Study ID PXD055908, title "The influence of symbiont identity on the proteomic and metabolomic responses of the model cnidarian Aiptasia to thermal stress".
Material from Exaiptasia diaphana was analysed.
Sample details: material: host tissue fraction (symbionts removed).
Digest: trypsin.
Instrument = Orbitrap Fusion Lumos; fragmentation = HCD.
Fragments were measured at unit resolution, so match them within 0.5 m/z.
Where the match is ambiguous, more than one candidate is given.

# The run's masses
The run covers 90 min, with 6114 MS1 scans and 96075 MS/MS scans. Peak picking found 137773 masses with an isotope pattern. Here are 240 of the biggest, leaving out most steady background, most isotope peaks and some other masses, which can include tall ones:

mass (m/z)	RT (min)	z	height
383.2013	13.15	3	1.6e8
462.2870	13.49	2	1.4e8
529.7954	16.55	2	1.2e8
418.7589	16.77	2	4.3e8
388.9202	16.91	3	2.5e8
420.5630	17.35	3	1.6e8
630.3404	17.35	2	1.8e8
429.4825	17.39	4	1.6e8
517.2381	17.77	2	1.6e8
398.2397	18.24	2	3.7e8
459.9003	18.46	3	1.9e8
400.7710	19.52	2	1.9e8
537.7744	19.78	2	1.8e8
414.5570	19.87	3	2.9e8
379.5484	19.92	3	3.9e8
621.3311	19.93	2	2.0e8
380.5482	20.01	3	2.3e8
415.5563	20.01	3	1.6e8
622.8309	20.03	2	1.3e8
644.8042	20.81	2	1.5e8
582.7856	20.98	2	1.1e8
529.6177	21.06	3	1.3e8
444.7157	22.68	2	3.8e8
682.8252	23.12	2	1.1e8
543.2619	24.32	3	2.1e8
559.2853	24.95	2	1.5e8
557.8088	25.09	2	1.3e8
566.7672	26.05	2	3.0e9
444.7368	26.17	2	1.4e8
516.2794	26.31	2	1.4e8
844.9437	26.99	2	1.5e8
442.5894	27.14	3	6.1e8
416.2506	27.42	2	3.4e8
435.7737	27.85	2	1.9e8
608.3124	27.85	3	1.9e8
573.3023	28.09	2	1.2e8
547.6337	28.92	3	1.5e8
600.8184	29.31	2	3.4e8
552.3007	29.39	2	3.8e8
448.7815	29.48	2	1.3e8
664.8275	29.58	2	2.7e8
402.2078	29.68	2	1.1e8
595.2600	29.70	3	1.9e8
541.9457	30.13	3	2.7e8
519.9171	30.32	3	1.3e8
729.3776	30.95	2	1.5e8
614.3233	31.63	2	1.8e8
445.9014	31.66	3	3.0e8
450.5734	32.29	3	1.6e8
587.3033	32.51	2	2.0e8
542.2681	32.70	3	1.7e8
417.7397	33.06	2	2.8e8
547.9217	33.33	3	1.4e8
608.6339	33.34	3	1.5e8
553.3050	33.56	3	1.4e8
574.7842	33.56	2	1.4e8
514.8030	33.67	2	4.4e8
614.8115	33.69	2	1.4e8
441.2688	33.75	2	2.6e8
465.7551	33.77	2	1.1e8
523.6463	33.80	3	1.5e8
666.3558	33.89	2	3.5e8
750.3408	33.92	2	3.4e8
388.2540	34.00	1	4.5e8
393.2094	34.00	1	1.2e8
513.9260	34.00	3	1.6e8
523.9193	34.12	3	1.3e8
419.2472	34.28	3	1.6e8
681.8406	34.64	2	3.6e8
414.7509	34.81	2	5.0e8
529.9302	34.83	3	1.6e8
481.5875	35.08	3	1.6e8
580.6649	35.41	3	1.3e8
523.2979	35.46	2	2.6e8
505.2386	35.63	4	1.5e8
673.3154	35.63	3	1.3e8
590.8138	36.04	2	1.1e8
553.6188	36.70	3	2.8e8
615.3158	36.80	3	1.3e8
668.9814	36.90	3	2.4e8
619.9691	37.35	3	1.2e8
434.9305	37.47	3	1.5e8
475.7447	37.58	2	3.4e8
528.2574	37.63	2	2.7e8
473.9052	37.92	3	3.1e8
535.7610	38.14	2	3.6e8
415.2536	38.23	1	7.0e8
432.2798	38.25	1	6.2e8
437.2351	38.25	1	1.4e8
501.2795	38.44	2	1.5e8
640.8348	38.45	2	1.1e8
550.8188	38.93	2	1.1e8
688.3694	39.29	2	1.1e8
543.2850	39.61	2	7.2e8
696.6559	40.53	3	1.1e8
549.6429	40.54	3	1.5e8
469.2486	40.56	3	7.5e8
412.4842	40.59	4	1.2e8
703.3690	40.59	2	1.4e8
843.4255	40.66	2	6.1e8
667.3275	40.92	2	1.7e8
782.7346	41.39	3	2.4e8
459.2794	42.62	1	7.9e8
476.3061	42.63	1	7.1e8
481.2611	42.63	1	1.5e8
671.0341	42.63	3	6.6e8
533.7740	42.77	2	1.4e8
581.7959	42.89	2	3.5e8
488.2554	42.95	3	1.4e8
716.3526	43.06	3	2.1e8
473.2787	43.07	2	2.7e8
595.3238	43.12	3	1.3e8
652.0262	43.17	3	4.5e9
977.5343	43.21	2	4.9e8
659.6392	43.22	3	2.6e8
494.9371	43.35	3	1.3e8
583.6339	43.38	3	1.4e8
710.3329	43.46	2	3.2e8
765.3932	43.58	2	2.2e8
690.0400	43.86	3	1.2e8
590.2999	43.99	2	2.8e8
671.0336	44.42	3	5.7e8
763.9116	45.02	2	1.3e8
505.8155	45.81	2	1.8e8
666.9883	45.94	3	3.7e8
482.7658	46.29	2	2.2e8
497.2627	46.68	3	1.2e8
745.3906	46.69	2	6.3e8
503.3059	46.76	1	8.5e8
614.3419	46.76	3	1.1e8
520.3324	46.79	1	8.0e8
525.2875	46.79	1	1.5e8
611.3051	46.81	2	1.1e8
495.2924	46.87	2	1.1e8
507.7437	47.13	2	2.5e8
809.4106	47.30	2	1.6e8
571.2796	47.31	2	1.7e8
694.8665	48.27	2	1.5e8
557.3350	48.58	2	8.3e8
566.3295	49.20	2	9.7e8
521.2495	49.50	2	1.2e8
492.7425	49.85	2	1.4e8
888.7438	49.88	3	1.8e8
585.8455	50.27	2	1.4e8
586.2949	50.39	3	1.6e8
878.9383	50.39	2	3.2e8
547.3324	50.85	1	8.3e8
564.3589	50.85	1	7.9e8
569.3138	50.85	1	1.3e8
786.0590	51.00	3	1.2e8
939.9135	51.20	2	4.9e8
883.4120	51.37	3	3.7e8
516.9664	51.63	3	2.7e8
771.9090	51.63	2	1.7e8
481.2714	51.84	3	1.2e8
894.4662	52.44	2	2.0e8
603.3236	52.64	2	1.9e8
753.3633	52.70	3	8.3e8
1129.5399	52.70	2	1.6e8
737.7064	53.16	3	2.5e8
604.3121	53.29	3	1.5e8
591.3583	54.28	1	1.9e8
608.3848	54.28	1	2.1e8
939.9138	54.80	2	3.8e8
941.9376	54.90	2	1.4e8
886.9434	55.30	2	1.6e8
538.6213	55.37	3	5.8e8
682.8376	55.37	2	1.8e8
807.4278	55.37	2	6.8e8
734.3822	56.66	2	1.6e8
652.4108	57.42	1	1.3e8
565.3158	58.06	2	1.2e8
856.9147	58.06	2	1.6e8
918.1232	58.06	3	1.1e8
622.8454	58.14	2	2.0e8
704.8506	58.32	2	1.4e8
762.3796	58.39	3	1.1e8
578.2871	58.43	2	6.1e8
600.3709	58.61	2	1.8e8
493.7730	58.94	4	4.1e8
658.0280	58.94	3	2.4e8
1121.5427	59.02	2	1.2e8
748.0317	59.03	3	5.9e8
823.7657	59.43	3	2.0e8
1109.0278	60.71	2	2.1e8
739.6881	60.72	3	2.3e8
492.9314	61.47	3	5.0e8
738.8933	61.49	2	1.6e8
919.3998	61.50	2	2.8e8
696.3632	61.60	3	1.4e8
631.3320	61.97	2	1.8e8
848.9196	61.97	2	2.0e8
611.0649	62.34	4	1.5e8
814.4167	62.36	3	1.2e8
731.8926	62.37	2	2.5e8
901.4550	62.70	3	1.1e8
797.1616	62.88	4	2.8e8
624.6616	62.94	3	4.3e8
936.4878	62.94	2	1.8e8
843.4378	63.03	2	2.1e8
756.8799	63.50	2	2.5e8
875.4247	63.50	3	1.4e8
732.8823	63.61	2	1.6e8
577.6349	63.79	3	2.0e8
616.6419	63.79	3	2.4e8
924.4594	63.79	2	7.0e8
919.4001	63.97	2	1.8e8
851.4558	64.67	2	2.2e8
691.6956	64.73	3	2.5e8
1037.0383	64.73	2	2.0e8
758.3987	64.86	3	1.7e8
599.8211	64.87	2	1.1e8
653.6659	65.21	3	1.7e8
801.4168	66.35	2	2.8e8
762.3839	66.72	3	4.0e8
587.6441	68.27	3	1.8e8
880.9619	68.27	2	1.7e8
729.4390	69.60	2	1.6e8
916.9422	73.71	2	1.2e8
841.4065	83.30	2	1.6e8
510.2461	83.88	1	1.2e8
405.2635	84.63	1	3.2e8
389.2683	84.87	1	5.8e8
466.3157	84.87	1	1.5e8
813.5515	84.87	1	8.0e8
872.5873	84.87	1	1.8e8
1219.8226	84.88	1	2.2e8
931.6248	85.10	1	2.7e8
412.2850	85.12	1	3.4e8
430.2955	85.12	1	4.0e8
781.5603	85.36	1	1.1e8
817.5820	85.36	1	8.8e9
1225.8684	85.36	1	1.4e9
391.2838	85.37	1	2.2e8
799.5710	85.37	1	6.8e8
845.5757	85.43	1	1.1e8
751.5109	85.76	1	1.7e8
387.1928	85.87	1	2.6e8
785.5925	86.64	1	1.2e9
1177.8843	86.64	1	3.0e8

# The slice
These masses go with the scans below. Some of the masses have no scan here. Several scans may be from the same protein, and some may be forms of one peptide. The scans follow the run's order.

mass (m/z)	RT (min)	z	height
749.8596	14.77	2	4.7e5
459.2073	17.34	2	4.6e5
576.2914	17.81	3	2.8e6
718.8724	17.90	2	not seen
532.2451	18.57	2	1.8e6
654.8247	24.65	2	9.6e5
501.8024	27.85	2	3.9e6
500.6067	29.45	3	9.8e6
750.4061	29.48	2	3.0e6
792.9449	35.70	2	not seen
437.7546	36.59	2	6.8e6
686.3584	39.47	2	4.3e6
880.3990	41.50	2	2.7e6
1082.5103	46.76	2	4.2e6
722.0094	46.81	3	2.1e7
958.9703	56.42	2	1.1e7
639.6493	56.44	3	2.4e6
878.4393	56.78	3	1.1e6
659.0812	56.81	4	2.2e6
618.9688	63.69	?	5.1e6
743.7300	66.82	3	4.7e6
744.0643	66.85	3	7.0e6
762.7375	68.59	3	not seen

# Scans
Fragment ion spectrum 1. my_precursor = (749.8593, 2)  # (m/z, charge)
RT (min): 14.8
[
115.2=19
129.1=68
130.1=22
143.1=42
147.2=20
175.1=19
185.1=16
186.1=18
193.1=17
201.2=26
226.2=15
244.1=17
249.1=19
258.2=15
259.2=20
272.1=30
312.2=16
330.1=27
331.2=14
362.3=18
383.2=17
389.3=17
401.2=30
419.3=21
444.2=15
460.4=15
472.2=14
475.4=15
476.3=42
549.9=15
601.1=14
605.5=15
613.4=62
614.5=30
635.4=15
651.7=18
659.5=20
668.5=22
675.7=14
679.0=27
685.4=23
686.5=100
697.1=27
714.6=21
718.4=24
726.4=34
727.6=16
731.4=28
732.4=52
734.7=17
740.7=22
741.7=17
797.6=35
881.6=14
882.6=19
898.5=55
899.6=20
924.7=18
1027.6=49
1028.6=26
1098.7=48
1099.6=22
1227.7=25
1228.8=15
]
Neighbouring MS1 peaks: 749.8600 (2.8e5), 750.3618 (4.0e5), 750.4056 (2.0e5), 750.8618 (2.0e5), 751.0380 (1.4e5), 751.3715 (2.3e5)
Best match: AAEEAETALHGSANK 99%
From: Prominin-1-A-like (A0A913YTY5)
Fragment matches: {"a2": 115.2, "y1-H2O": 129.1, "b2": 143.1, "y1": 147.2, "a3 or y2-NH3": 244.1, "b3": 272.1, "b4-H2O": 383.2, "b4": 401.2, "y4": 419.3, "a5": 444.2, "b5": 472.2, "y5": 476.3, "y11^2": 549.9, "y6": 613.4, "y13^2": 679.0, "y14^2": 714.6, "y7": 726.4, "y7 iso1": 727.6, "y8": 797.6, "y9": 898.5, "y9 iso1": 899.6, "y10": 1027.6, "y10 iso1": 1028.6, "y11": 1098.7, "y11 iso1": 1099.6, "y12": 1227.7, "y12 iso1": 1228.8}

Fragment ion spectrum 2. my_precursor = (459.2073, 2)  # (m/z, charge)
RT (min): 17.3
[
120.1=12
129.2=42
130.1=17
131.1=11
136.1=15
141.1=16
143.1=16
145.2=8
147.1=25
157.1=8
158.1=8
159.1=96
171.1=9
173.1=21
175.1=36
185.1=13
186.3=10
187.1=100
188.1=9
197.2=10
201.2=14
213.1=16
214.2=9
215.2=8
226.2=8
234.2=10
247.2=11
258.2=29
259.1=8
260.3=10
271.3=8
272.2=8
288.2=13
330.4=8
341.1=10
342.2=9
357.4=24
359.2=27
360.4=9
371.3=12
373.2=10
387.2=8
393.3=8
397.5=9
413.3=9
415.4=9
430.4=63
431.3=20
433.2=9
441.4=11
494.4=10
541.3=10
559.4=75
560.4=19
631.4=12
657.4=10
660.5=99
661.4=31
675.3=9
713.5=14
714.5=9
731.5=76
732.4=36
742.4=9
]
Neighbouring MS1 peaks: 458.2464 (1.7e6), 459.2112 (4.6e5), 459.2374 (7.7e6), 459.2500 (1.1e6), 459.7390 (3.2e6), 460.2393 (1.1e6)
Best match: unassigned

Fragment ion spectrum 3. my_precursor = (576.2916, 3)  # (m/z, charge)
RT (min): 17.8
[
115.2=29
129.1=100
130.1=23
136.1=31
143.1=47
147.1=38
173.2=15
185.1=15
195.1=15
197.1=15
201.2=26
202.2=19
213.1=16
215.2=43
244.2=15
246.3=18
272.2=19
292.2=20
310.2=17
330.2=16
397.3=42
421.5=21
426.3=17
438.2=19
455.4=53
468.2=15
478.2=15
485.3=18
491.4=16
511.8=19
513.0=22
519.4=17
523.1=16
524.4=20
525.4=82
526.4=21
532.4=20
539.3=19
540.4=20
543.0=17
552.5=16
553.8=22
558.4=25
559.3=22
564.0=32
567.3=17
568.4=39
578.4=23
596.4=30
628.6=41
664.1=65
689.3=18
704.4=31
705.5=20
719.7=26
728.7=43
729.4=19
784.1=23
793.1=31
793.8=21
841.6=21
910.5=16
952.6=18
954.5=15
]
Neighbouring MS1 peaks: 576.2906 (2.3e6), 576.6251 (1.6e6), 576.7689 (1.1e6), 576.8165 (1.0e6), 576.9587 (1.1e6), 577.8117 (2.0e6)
Compared with scan 1, the neutral mass is about 228.15 Da heavier. Shared peaks include that scan's b2, b3 and y1. Shifted by that mass, divided by the ion's charge: that scan's y5 to 704.4 (y7 here), y6 to 841.6 (y8 here), y7 to 954.5 (y9 here), y11^2 to 664.1 (y13^2 here), y13^2 to 793.1 (y15^2 here).
Best match: AAEEAETALHGSAN(+0.98)KVK 75%
From: Prominin-1-A-like (A0A913YTY5), if the peptide is right
Fragment matches: {"a2": 115.2, "y1-H2O": 129.1, "b2": 143.1, "y1": 147.1, "a3": 244.2, "y2": 246.3, "b3": 272.2, "y8^2": 421.5, "y9^2": 478.2, "y11^2": 564.0, "y12^2": 628.6, "y13^2": 664.1, "y7": 704.4, "y14^2": 728.7, "y15^2": 793.1, "y8": 841.6, "y9": 954.5}

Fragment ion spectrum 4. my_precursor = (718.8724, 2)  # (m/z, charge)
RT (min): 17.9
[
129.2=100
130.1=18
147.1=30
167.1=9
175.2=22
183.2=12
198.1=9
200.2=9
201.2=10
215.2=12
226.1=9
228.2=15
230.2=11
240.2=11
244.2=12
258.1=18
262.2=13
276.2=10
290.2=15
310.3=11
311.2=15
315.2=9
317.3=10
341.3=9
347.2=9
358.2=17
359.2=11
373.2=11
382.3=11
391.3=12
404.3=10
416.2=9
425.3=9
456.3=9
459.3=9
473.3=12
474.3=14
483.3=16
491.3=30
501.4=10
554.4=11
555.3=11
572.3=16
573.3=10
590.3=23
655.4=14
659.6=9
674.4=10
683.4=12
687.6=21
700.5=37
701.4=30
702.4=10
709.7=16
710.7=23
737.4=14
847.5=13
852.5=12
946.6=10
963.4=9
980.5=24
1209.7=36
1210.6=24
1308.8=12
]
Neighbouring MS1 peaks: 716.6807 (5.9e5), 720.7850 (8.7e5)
Best match: KVTQQDFVGSAEK 99%
From: Prominin-1-A-like (A0A913YTY5)
Fragment matches: {"y1-H2O": 129.2, "y1": 147.1, "a2": 200.2, "b2": 228.2, "y2": 276.2, "b3-H2O": 311.2, "y3": 347.2, "y4-H2O": 416.2, "y5-H2O": 473.3, "y5-NH3": 474.3, "y5": 491.3, "y6": 590.3, "b6-NH3": 683.4, "b6": 700.5, "y7": 737.4, "b7": 847.5, "y8": 852.5, "b8": 946.6, "y9": 980.5, "y11": 1209.7, "y11 iso1": 1210.6, "y12": 1308.8}

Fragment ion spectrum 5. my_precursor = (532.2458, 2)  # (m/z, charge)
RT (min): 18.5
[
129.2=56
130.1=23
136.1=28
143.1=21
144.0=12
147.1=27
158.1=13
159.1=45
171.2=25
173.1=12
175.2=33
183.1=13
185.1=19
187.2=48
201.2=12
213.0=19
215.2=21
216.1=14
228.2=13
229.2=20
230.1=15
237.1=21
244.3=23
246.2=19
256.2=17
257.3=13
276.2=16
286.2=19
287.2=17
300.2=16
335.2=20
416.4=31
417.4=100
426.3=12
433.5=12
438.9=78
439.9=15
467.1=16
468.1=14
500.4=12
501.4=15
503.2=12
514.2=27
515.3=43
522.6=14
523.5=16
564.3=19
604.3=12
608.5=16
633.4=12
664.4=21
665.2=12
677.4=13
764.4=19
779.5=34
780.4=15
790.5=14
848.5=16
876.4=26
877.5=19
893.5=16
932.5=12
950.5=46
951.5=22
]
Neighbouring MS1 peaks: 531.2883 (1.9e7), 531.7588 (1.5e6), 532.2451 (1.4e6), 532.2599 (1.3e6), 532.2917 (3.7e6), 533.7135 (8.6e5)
Best match: IGESLNDC(+57.02)R 99%
From: Prominin-1-A-like (A0A913YTY5)
Fragment matches: {"a2": 143.1, "b2": 171.2, "y1": 175.2, "b3": 300.2, "y2": 335.2, "b5": 500.4, "precursor-H2O^2": 523.5, "y4": 564.3, "y5": 677.4, "y6": 764.4, "y7-NH3": 876.4, "y7-NH3 iso1": 877.5, "y7": 893.5, "y8-H2O": 932.5, "y8": 950.5, "y8 iso1": 951.5}

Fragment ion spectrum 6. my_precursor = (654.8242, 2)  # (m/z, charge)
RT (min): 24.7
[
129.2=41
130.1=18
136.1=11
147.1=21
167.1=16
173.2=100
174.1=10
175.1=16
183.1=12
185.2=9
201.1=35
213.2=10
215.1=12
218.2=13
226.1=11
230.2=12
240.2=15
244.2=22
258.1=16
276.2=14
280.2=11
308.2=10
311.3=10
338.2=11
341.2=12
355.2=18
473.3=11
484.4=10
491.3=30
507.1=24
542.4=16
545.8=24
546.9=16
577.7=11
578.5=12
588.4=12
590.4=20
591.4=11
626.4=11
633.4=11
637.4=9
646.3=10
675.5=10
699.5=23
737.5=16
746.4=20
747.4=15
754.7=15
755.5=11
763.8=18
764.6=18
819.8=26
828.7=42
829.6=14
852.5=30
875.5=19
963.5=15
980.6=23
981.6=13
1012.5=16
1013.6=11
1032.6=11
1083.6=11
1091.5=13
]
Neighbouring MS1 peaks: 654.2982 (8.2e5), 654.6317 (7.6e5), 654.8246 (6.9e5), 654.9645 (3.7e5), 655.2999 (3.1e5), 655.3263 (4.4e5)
Compared with scan 4, the neutral mass is about 128.10 Da lighter. The peaks in common include scan 4's y1, y2, y5, y6, y7, y8 and y9.
Best match: VTQQDFVGSAEK 99%
From: Prominin-1-A-like (A0A913YTY5)
Fragment matches: {"y1-H2O": 129.2, "y1": 147.1, "a2": 173.2, "b2-H2O": 183.1, "b2": 201.1, "y2": 276.2, "b3-H2O": 311.3, "y5-H2O": 473.3, "y5": 491.3, "y6": 590.4, "y7": 737.5, "y8": 852.5, "b8": 875.5, "y9-NH3": 963.5, "y9": 980.6, "y9 iso1": 981.6, "y10-NH3": 1091.5}

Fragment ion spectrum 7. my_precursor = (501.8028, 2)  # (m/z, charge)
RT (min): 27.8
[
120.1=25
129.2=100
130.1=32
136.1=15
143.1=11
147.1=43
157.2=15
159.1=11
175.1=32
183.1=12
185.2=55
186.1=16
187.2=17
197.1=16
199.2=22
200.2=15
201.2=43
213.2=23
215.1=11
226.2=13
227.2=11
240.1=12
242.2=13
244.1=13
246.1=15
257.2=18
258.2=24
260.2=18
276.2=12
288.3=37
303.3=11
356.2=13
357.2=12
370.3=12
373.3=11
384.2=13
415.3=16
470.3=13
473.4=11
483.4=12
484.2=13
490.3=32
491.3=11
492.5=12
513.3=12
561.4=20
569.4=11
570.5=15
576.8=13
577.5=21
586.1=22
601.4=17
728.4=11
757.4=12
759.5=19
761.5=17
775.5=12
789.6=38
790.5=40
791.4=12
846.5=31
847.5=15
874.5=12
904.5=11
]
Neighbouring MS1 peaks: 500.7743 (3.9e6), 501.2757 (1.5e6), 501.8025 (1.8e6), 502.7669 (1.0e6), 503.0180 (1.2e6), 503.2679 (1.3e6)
Best match: KLVGDPFVK 99%
From: Prominin-1-A-like (A0A913YTY5)
Fragment matches: {"imm F": 120.1, "y1-H2O": 129.2, "y1": 147.1, "b2": 242.2, "y2": 246.1, "y5^2": 303.3, "y4": 490.3, "y4 iso1": 491.3, "b5": 513.3, "b7": 757.4, "y7": 761.5, "y8": 874.5}

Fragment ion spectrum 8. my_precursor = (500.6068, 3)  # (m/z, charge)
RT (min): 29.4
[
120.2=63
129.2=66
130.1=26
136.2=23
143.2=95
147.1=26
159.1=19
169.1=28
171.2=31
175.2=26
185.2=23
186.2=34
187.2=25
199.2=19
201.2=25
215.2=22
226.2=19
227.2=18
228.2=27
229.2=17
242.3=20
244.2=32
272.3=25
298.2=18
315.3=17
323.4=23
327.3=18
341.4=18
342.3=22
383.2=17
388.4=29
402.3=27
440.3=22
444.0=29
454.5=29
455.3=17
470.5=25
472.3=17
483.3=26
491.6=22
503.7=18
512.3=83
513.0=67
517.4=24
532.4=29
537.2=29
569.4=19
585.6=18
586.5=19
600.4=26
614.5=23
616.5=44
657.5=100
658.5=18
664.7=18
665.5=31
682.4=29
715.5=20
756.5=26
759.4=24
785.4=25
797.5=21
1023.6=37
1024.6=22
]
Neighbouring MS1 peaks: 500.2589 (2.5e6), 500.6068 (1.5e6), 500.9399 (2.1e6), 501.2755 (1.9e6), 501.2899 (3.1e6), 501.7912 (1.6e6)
Best match: ANELDQNVVELKK 99%
From: Prominin-1-A-like (A0A913YTY5)
Fragment matches: {"y1-H2O": 129.2, "y1": 147.1, "b2-NH3": 169.1, "b2": 186.2, "b3-NH3": 298.2, "b3": 315.3, "y3": 388.4, "y4": 517.4, "y9^2": 537.2, "y5": 616.5, "y6": 715.5, "b7": 785.4}

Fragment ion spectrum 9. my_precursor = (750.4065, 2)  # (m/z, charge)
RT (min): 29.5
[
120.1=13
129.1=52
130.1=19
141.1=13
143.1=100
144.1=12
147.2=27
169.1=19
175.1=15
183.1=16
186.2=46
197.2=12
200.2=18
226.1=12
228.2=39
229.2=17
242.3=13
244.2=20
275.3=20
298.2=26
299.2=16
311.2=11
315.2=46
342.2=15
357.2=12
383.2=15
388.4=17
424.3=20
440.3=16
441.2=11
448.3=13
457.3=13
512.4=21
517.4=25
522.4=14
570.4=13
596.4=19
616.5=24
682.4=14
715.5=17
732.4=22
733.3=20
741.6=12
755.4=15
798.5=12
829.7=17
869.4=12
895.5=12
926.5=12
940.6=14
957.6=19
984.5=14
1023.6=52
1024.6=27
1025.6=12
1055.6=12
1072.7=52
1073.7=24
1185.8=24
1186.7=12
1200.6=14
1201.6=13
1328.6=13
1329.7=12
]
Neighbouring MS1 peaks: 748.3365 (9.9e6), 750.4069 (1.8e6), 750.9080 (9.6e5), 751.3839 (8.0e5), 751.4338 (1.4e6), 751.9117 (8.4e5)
The same neutral mass as scan 8, at another charge and at about the same time. Shared peaks include scan 8's b2, b3, y1, y3, y4, y5 and y6.
Best match: ANELDQNVVELKK 99%
From: Prominin-1-A-like (A0A913YTY5)
Fragment matches: {"y1-H2O": 129.1, "y1": 147.2, "b2-NH3": 169.1, "b2": 186.2, "y2": 275.3, "b3-NH3": 298.2, "b3": 315.2, "y3": 388.4, "y4": 517.4, "y5": 616.5, "y6": 715.5, "precursor-H2O^2": 741.6, "y7": 829.7, "y8-NH3": 940.6, "y8": 957.6, "y9": 1072.7, "y9 iso1": 1073.7, "y10": 1185.8, "y10 iso1": 1186.7}

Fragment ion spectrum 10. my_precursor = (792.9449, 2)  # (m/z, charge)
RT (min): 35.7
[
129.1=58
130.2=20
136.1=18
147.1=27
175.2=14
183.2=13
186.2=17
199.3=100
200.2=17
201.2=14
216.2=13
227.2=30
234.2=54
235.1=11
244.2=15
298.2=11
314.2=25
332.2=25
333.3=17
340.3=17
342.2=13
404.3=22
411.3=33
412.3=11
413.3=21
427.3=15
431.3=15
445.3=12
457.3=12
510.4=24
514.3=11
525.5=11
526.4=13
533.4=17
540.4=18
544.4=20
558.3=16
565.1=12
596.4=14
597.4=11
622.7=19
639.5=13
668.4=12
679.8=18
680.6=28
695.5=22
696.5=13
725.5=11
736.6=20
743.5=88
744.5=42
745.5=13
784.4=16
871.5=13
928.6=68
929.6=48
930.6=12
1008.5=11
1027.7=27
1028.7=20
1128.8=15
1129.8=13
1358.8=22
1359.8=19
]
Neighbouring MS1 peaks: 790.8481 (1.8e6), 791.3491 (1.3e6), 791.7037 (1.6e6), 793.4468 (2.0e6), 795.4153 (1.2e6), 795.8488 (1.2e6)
Best match: LIDDTVGKPIEAVSK 99%
From: Prominin-1-A-like (A0A913YTY5)
Fragment matches: {"y1-H2O": 129.1, "y1": 147.1, "a2": 199.3, "y2-H2O": 216.2, "b2": 227.2, "y2": 234.2, "a3": 314.2, "y3": 333.3, "b3": 342.2, "y4": 404.3, "b4": 457.3, "y10^2": 514.3, "y5": 533.4, "b5-H2O": 540.4, "b5": 558.3, "y11^2": 565.1, "y12^2": 622.7, "y13^2": 679.8, "y7-H2O": 725.5, "y14^2": 736.6, "y7": 743.5, "y7 iso1": 744.5, "y8": 871.5, "y9": 928.6, "y9 iso1": 929.6, "y10": 1027.7, "y10 iso1": 1028.7, "y11": 1128.8, "y11 iso1": 1129.8, "y13": 1358.8, "y13 iso1": 1359.8}

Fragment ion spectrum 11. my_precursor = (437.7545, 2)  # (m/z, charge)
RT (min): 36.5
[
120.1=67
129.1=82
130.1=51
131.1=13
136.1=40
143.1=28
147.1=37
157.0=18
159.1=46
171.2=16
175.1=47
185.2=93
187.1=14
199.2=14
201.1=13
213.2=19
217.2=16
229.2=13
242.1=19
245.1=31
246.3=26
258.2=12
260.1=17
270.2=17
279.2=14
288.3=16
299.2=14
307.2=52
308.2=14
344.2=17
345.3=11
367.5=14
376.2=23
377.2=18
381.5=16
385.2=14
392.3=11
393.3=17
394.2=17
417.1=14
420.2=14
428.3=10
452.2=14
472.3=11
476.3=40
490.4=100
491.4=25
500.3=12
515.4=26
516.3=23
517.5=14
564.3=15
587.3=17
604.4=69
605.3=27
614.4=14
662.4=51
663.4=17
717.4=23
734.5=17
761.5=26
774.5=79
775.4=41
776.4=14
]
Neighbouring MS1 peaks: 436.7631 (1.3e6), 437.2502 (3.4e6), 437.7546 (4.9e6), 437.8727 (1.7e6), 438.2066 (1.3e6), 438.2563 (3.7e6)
Compared with scan 7, the neutral mass is about 128.10 Da lighter. Recurring here: scan 7's y1, y2, y4 and y7. Moved by the same mass: scan 7's b5 to 385.2 (b4 here).
Best match: LVGDPFVK 98%
From: Prominin-1-A-like (A0A913YTY5)
Fragment matches: {"imm F": 120.1, "y1-H2O": 129.1, "y1": 147.1, "a2": 185.2, "b2": 213.2, "y2-NH3": 229.2, "a3": 242.1, "y2": 246.3, "b3": 270.2, "y3-NH3": 376.2, "y7^2": 381.5, "b4": 385.2, "y3": 393.3, "y4": 490.4, "y4 iso1": 491.4, "y5-H2O": 587.3, "y6": 662.4, "y6 iso1": 663.4, "y7": 761.5}

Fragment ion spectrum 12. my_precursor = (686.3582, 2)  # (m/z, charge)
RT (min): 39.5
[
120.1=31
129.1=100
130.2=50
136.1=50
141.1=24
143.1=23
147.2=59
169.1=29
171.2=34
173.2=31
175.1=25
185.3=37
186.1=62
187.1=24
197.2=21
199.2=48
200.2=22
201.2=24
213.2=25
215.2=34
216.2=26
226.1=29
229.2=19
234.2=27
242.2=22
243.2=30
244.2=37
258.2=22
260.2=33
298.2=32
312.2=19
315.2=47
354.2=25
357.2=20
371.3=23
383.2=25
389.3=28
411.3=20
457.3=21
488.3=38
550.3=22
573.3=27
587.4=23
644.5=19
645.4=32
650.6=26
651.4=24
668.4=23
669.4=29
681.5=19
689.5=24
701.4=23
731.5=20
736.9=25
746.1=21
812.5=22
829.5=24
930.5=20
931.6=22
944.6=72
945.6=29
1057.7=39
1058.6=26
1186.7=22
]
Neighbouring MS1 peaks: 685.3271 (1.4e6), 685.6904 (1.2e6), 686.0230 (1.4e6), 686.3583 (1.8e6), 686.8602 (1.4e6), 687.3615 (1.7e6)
Compared with scan 9, the neutral mass is about 128.10 Da lighter. Recurring here: scan 9's b2, b3 and y1. Shifted by that mass: that scan's y3 to 260.2 (y2 here), y4 to 389.3 (y3 here), y5 to 488.3 (y4 here), y6 to 587.4 (y5 here), y7 to 701.4 (y6 here).
Best match: ANELDQNVVELK 99%
From: Prominin-1-A-like (A0A913YTY5)
Fragment matches: {"y1-H2O": 129.1, "y1": 147.2, "b2-NH3": 169.1, "b2": 186.1, "y2-H2O": 242.2, "y2-NH3": 243.2, "y2": 260.2, "b3-NH3": 298.2, "b3": 315.2, "y3-H2O": 371.3, "y3": 389.3, "b4-NH3": 411.3, "y4": 488.3, "y5": 587.4, "y6": 701.4, "y7-NH3": 812.5, "y7": 829.5, "y8": 944.6, "y8 iso1": 945.6, "y9": 1057.7, "y9 iso1": 1058.6, "y10": 1186.7}

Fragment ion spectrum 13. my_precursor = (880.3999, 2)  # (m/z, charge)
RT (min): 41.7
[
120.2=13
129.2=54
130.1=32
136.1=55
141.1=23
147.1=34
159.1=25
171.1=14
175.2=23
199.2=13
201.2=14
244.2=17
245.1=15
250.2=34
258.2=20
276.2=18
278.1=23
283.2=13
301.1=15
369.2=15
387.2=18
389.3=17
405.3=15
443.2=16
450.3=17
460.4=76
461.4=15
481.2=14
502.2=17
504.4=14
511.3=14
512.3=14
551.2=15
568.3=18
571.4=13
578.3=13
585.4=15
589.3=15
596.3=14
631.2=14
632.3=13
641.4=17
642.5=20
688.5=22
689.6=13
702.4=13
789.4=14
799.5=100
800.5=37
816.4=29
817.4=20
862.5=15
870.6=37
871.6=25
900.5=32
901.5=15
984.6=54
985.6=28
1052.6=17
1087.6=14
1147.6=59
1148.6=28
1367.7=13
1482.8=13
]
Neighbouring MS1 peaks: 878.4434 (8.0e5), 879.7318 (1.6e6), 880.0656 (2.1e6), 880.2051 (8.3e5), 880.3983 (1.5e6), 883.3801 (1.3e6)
Best match: NYDGYYNAPLEPSTR 99%
From: protein-tyrosine-phosphatase (A0A913YQ92)
Fragment matches: {"imm Y": 136.1, "y1": 175.2, "a2": 250.2, "y2-H2O": 258.2, "y2": 276.2, "b2": 278.1, "y4-NH3": 443.2, "b4": 450.3, "y4": 460.4, "y4 iso1": 461.4, "y5-H2O": 571.4, "a5": 585.4, "y5": 589.3, "b5-NH3": 596.3, "y6": 702.4, "y7": 799.5, "y7 iso1": 800.5, "y8": 870.6, "y9": 984.6, "y9 iso1": 985.6, "y10": 1147.6, "y10 iso1": 1148.6, "y12": 1367.7, "y13": 1482.8}

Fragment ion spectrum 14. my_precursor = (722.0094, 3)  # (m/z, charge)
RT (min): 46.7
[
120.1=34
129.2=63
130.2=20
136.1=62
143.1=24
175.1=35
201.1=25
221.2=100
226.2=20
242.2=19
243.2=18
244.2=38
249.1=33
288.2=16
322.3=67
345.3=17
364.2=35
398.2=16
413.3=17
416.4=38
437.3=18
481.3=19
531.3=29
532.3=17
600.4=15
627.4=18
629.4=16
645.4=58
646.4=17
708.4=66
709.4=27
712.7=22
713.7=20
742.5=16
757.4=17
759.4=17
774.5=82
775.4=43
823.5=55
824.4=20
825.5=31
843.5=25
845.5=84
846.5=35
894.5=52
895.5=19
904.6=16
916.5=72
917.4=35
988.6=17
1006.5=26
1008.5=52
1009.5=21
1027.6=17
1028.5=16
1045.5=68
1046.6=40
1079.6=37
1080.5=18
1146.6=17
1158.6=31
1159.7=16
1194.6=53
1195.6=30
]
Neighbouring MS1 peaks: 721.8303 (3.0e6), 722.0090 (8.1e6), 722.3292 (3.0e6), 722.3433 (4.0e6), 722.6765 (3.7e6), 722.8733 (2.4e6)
Best match: DKTPDGQTYLEAAENDQLR 99%
From: Myotrophin (A0A913X622)
Fragment matches: {"imm Y": 136.1, "y1": 175.1, "b2-H2O": 226.2, "b2": 244.2, "y2": 288.2, "b3": 345.3, "y3-H2O": 398.2, "y3": 416.4, "y4": 531.3, "y5-H2O": 627.4, "y5": 645.4, "y5 iso1": 646.4, "b7": 742.5, "y6-NH3": 757.4, "y6": 774.5, "y6 iso1": 775.4, "b8": 843.5, "y7": 845.5, "y7 iso1": 846.5, "y8": 916.5, "y8 iso1": 917.4, "b9": 1006.5, "y9-H2O": 1027.6, "y9": 1045.5, "y9 iso1": 1046.6, "y10": 1158.6, "y10 iso1": 1159.7}

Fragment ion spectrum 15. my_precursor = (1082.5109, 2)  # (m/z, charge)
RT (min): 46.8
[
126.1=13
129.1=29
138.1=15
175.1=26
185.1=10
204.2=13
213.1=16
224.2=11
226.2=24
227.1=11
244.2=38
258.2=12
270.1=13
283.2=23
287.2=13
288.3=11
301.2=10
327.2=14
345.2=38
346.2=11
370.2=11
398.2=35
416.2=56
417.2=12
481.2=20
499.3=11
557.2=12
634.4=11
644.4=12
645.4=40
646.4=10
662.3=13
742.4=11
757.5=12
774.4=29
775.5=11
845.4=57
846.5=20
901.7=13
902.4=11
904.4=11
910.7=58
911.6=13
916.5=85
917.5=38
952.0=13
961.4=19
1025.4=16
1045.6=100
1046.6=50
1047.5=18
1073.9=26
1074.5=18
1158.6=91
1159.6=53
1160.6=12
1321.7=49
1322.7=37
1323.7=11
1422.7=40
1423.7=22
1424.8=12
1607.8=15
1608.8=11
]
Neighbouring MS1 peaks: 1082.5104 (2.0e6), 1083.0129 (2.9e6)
The same neutral mass as scan 14, at another charge and at about the same time. Shared peaks include scan 14's y2, y3, y5, y6, y7, y8, y9 and y10.
Best match: DKTPDGQTYLEAAENDQLR 99%
From: Myotrophin (A0A913X622)
Fragment matches: {"y1": 175.1, "b2-H2O": 226.2, "b2": 244.2, "y2": 288.3, "b3-H2O": 327.2, "b3": 345.2, "y3-H2O": 398.2, "y3": 416.2, "y3 iso1": 417.2, "b5": 557.2, "y5": 645.4, "y5 iso1": 646.4, "b7": 742.4, "y6-NH3": 757.5, "y6": 774.4, "y6 iso1": 775.5, "y7": 845.4, "y7 iso1": 846.5, "y16^2": 910.7, "y8": 916.5, "y8 iso1": 917.5, "y17-H2O^2": 952.0, "y9": 1045.6, "y9 iso1": 1046.6, "precursor-H2O^2": 1073.9, "y10": 1158.6, "y10 iso1": 1159.6, "y11": 1321.7, "y11 iso1": 1322.7, "y12": 1422.7, "y12 iso1": 1423.7, "y14": 1607.8, "y14 iso1": 1608.8}

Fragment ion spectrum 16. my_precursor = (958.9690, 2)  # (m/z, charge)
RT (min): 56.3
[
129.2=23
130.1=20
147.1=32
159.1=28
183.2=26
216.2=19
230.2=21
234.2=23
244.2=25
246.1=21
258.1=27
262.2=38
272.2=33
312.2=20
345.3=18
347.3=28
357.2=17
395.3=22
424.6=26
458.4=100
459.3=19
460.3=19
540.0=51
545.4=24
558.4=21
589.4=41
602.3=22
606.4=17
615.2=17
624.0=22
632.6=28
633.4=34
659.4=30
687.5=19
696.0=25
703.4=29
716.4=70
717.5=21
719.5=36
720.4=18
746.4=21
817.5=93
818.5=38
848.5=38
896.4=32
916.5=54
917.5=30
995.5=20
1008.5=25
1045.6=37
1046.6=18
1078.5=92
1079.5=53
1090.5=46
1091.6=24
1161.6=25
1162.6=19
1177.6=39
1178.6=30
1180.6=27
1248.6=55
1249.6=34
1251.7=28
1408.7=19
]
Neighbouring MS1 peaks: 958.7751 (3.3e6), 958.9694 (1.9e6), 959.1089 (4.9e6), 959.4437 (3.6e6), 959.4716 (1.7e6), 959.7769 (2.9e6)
Best match: WASQNGDIDQVNEILSK 90%
From: Myotrophin (A0A913X622)
Fragment matches: {"y1-H2O": 129.2, "y1": 147.1, "y2-H2O": 216.2, "a2": 230.2, "y2": 234.2, "b2": 258.1, "b3": 345.3, "y3": 347.3, "y4": 460.3, "y5": 589.4, "y6": 703.4, "y9": 1045.6, "y9 iso1": 1046.6}

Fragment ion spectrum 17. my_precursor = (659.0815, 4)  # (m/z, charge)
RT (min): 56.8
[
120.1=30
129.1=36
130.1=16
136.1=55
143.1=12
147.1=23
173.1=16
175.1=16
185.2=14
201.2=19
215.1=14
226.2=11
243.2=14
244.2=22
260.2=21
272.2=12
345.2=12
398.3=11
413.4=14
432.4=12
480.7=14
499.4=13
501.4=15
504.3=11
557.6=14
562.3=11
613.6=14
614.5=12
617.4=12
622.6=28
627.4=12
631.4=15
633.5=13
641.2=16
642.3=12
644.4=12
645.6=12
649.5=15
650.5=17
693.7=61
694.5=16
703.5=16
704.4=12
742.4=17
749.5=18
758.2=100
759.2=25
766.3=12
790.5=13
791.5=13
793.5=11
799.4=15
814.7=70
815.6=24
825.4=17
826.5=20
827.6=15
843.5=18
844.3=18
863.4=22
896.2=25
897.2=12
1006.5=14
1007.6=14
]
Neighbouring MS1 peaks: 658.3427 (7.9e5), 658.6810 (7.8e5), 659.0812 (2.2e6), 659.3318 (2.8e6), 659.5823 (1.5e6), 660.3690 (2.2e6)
Relative to scan 15, this peptide measures about 469.29 Da heavier. Recurring here: that scan's b2, b3 and b7. Moved by the same mass: that scan's y1 to 644.4 (y5 here).
Best match: DKTPDGQTYLEAAENDQLREVLK 99%
From: Myotrophin (A0A913X622)
Fragment matches: {"y1-H2O": 129.1, "imm Y": 136.1, "y1": 147.1, "b3^2": 173.1, "b2-H2O": 226.2, "y2-NH3": 243.2, "b2": 244.2, "y2": 260.2, "b3": 345.2, "y10^2": 622.6, "y5-NH3": 627.4, "y5": 644.4, "y12^2": 693.7, "b7": 742.4, "y13^2": 758.2, "y14^2": 814.7, "b8-H2O": 825.4, "b8": 843.5, "y15^2": 896.2, "b9": 1006.5}

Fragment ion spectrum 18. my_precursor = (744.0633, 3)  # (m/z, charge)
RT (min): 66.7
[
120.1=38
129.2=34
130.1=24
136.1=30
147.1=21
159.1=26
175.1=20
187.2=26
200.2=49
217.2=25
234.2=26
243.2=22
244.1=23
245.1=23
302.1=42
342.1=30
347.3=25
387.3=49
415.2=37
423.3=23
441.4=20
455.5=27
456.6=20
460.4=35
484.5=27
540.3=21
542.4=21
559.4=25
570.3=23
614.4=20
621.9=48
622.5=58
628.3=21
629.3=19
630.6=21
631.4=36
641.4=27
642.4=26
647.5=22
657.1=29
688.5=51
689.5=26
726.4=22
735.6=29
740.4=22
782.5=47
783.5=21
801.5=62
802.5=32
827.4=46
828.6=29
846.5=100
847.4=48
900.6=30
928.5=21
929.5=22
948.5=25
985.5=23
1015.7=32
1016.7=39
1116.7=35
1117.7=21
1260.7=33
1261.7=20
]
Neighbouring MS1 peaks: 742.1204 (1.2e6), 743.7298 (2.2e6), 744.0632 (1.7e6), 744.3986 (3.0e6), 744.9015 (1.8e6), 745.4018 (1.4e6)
Best match: TALHFAADTGQTDVIEVLLSK selected as M+1 99%
From: Myotrophin (A0A913X622)
Fragment matches: {"imm F": 120.1, "y1-H2O": 129.2, "y1": 147.1, "y2-NH3": 217.2, "y2": 234.2, "y3": 347.3, "b4": 423.3, "y4": 460.4, "b10-H2O^2": 484.5, "y5": 559.4, "b5": 570.3, "b6": 641.4, "y6": 688.5, "y6 iso1": 689.5, "y7": 801.5, "y7 iso1": 802.5, "b8": 827.4, "b8 iso1": 828.6, "y8": 900.6, "b9": 928.5, "b10": 985.5, "y9": 1015.7, "y10": 1116.7, "y10 iso1": 1117.7}

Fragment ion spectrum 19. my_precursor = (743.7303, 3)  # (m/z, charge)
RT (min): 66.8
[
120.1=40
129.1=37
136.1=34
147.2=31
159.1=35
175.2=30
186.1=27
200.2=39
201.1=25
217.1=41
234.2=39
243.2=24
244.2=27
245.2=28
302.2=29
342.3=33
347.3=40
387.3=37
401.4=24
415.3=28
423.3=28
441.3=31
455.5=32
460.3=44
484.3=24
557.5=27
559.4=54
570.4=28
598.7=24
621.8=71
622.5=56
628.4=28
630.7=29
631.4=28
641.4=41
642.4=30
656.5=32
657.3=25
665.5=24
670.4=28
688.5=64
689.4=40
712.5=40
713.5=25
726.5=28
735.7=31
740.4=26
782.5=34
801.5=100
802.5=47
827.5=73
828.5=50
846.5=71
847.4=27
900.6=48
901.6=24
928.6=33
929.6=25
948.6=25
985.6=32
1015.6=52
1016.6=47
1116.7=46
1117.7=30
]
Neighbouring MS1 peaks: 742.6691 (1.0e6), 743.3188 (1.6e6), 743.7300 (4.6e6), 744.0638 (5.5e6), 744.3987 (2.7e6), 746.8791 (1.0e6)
Best match: TALHFAADTGQTDVIEVLLSK 99%
From: Myotrophin (A0A913X622)
Fragment matches: {"imm F": 120.1, "y1-H2O": 129.1, "y1": 147.2, "y2": 234.2, "y3": 347.3, "y7^2": 401.4, "b4": 423.3, "y4": 460.3, "b10-H2O^2": 484.3, "b11^2": 557.5, "y5": 559.4, "b5": 570.4, "b6": 641.4, "b13^2": 665.5, "y6-H2O": 670.4, "y6": 688.5, "b7": 712.5, "y7": 801.5, "y7 iso1": 802.5, "b8": 827.5, "b8 iso1": 828.5, "y8": 900.6, "y8 iso1": 901.6, "b9": 928.6, "b10": 985.6, "y9": 1015.6, "y10": 1116.7, "y10 iso1": 1117.7}

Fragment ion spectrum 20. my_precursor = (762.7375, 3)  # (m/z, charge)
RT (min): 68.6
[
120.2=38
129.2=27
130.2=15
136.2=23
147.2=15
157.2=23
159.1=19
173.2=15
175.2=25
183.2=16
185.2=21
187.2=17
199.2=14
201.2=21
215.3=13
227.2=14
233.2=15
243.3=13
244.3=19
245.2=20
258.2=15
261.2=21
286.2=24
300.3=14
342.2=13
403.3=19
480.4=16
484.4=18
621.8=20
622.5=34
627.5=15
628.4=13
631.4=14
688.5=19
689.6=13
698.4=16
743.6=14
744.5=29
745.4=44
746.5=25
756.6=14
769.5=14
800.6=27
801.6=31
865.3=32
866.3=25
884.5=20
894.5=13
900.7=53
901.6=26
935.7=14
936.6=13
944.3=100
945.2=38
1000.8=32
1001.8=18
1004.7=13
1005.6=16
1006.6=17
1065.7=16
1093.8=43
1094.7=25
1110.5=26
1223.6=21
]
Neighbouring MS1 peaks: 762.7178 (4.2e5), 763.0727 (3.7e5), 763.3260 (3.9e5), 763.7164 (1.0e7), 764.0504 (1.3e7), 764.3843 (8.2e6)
Best match: none found

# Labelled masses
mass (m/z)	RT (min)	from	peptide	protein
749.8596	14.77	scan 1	AAEEAETALHGSANK	Prominin-1-A-like (A0A913YTY5)
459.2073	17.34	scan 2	unassigned	-
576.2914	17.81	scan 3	AAEEAETALHGSAN(+0.98)KVK (uncertain)	Prominin-1-A-like (A0A913YTY5), if the peptide is right
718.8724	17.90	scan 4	KVTQQDFVGSAEK	Prominin-1-A-like (A0A913YTY5)
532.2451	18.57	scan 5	IGESLNDC(+57.02)R	Prominin-1-A-like (A0A913YTY5)
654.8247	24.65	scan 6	VTQQDFVGSAEK	Prominin-1-A-like (A0A913YTY5)
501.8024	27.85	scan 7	KLVGDPFVK	Prominin-1-A-like (A0A913YTY5)
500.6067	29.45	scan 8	ANELDQNVVELKK	Prominin-1-A-like (A0A913YTY5)
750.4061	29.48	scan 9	ANELDQNVVELKK	Prominin-1-A-like (A0A913YTY5)
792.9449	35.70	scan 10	LIDDTVGKPIEAVSK	Prominin-1-A-like (A0A913YTY5)
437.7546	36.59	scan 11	LVGDPFVK	Prominin-1-A-like (A0A913YTY5)
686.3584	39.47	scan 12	ANELDQNVVELK	Prominin-1-A-like (A0A913YTY5)
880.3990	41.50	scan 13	NYDGYYNAPLEPSTR	protein-tyrosine-phosphatase (A0A913YQ92)
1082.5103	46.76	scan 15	DKTPDGQTYLEAAENDQLR	Myotrophin (A0A913X622)
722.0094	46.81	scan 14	DKTPDGQTYLEAAENDQLR	Myotrophin (A0A913X622)
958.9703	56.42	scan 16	WASQNGDIDQVNEILSK	Myotrophin (A0A913X622)
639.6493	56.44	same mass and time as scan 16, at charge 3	WASQNGDIDQVNEILSK	Myotrophin (A0A913X622)
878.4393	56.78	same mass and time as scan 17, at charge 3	DKTPDGQTYLEAAENDQLREVLK	Myotrophin (A0A913X622)
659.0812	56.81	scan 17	DKTPDGQTYLEAAENDQLREVLK	Myotrophin (A0A913X622)
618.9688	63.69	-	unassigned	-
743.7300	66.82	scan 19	TALHFAADTGQTDVIEVLLSK	Myotrophin (A0A913X622)
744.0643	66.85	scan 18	TALHFAADTGQTDVIEVLLSK selected as M+1	Myotrophin (A0A913X622)
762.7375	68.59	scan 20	unassigned	-

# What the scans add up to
- Scans 1, 4, 5, 6, 7, 8, 9, 10, 11 and 12: 9 peptides of Prominin-1-A-like (A0A913YTY5). These scans cover residues 231-254, 340-352, 506-514, 657-669 and 684-698 of its 831 residues. Scan 3 may belong here too.
- Scans 14, 15, 16, 17, 18 and 19: 4 peptides of Myotrophin (A0A913X622). These scans cover residues 12-28, 41-61 and 100-122 of its 124 residues.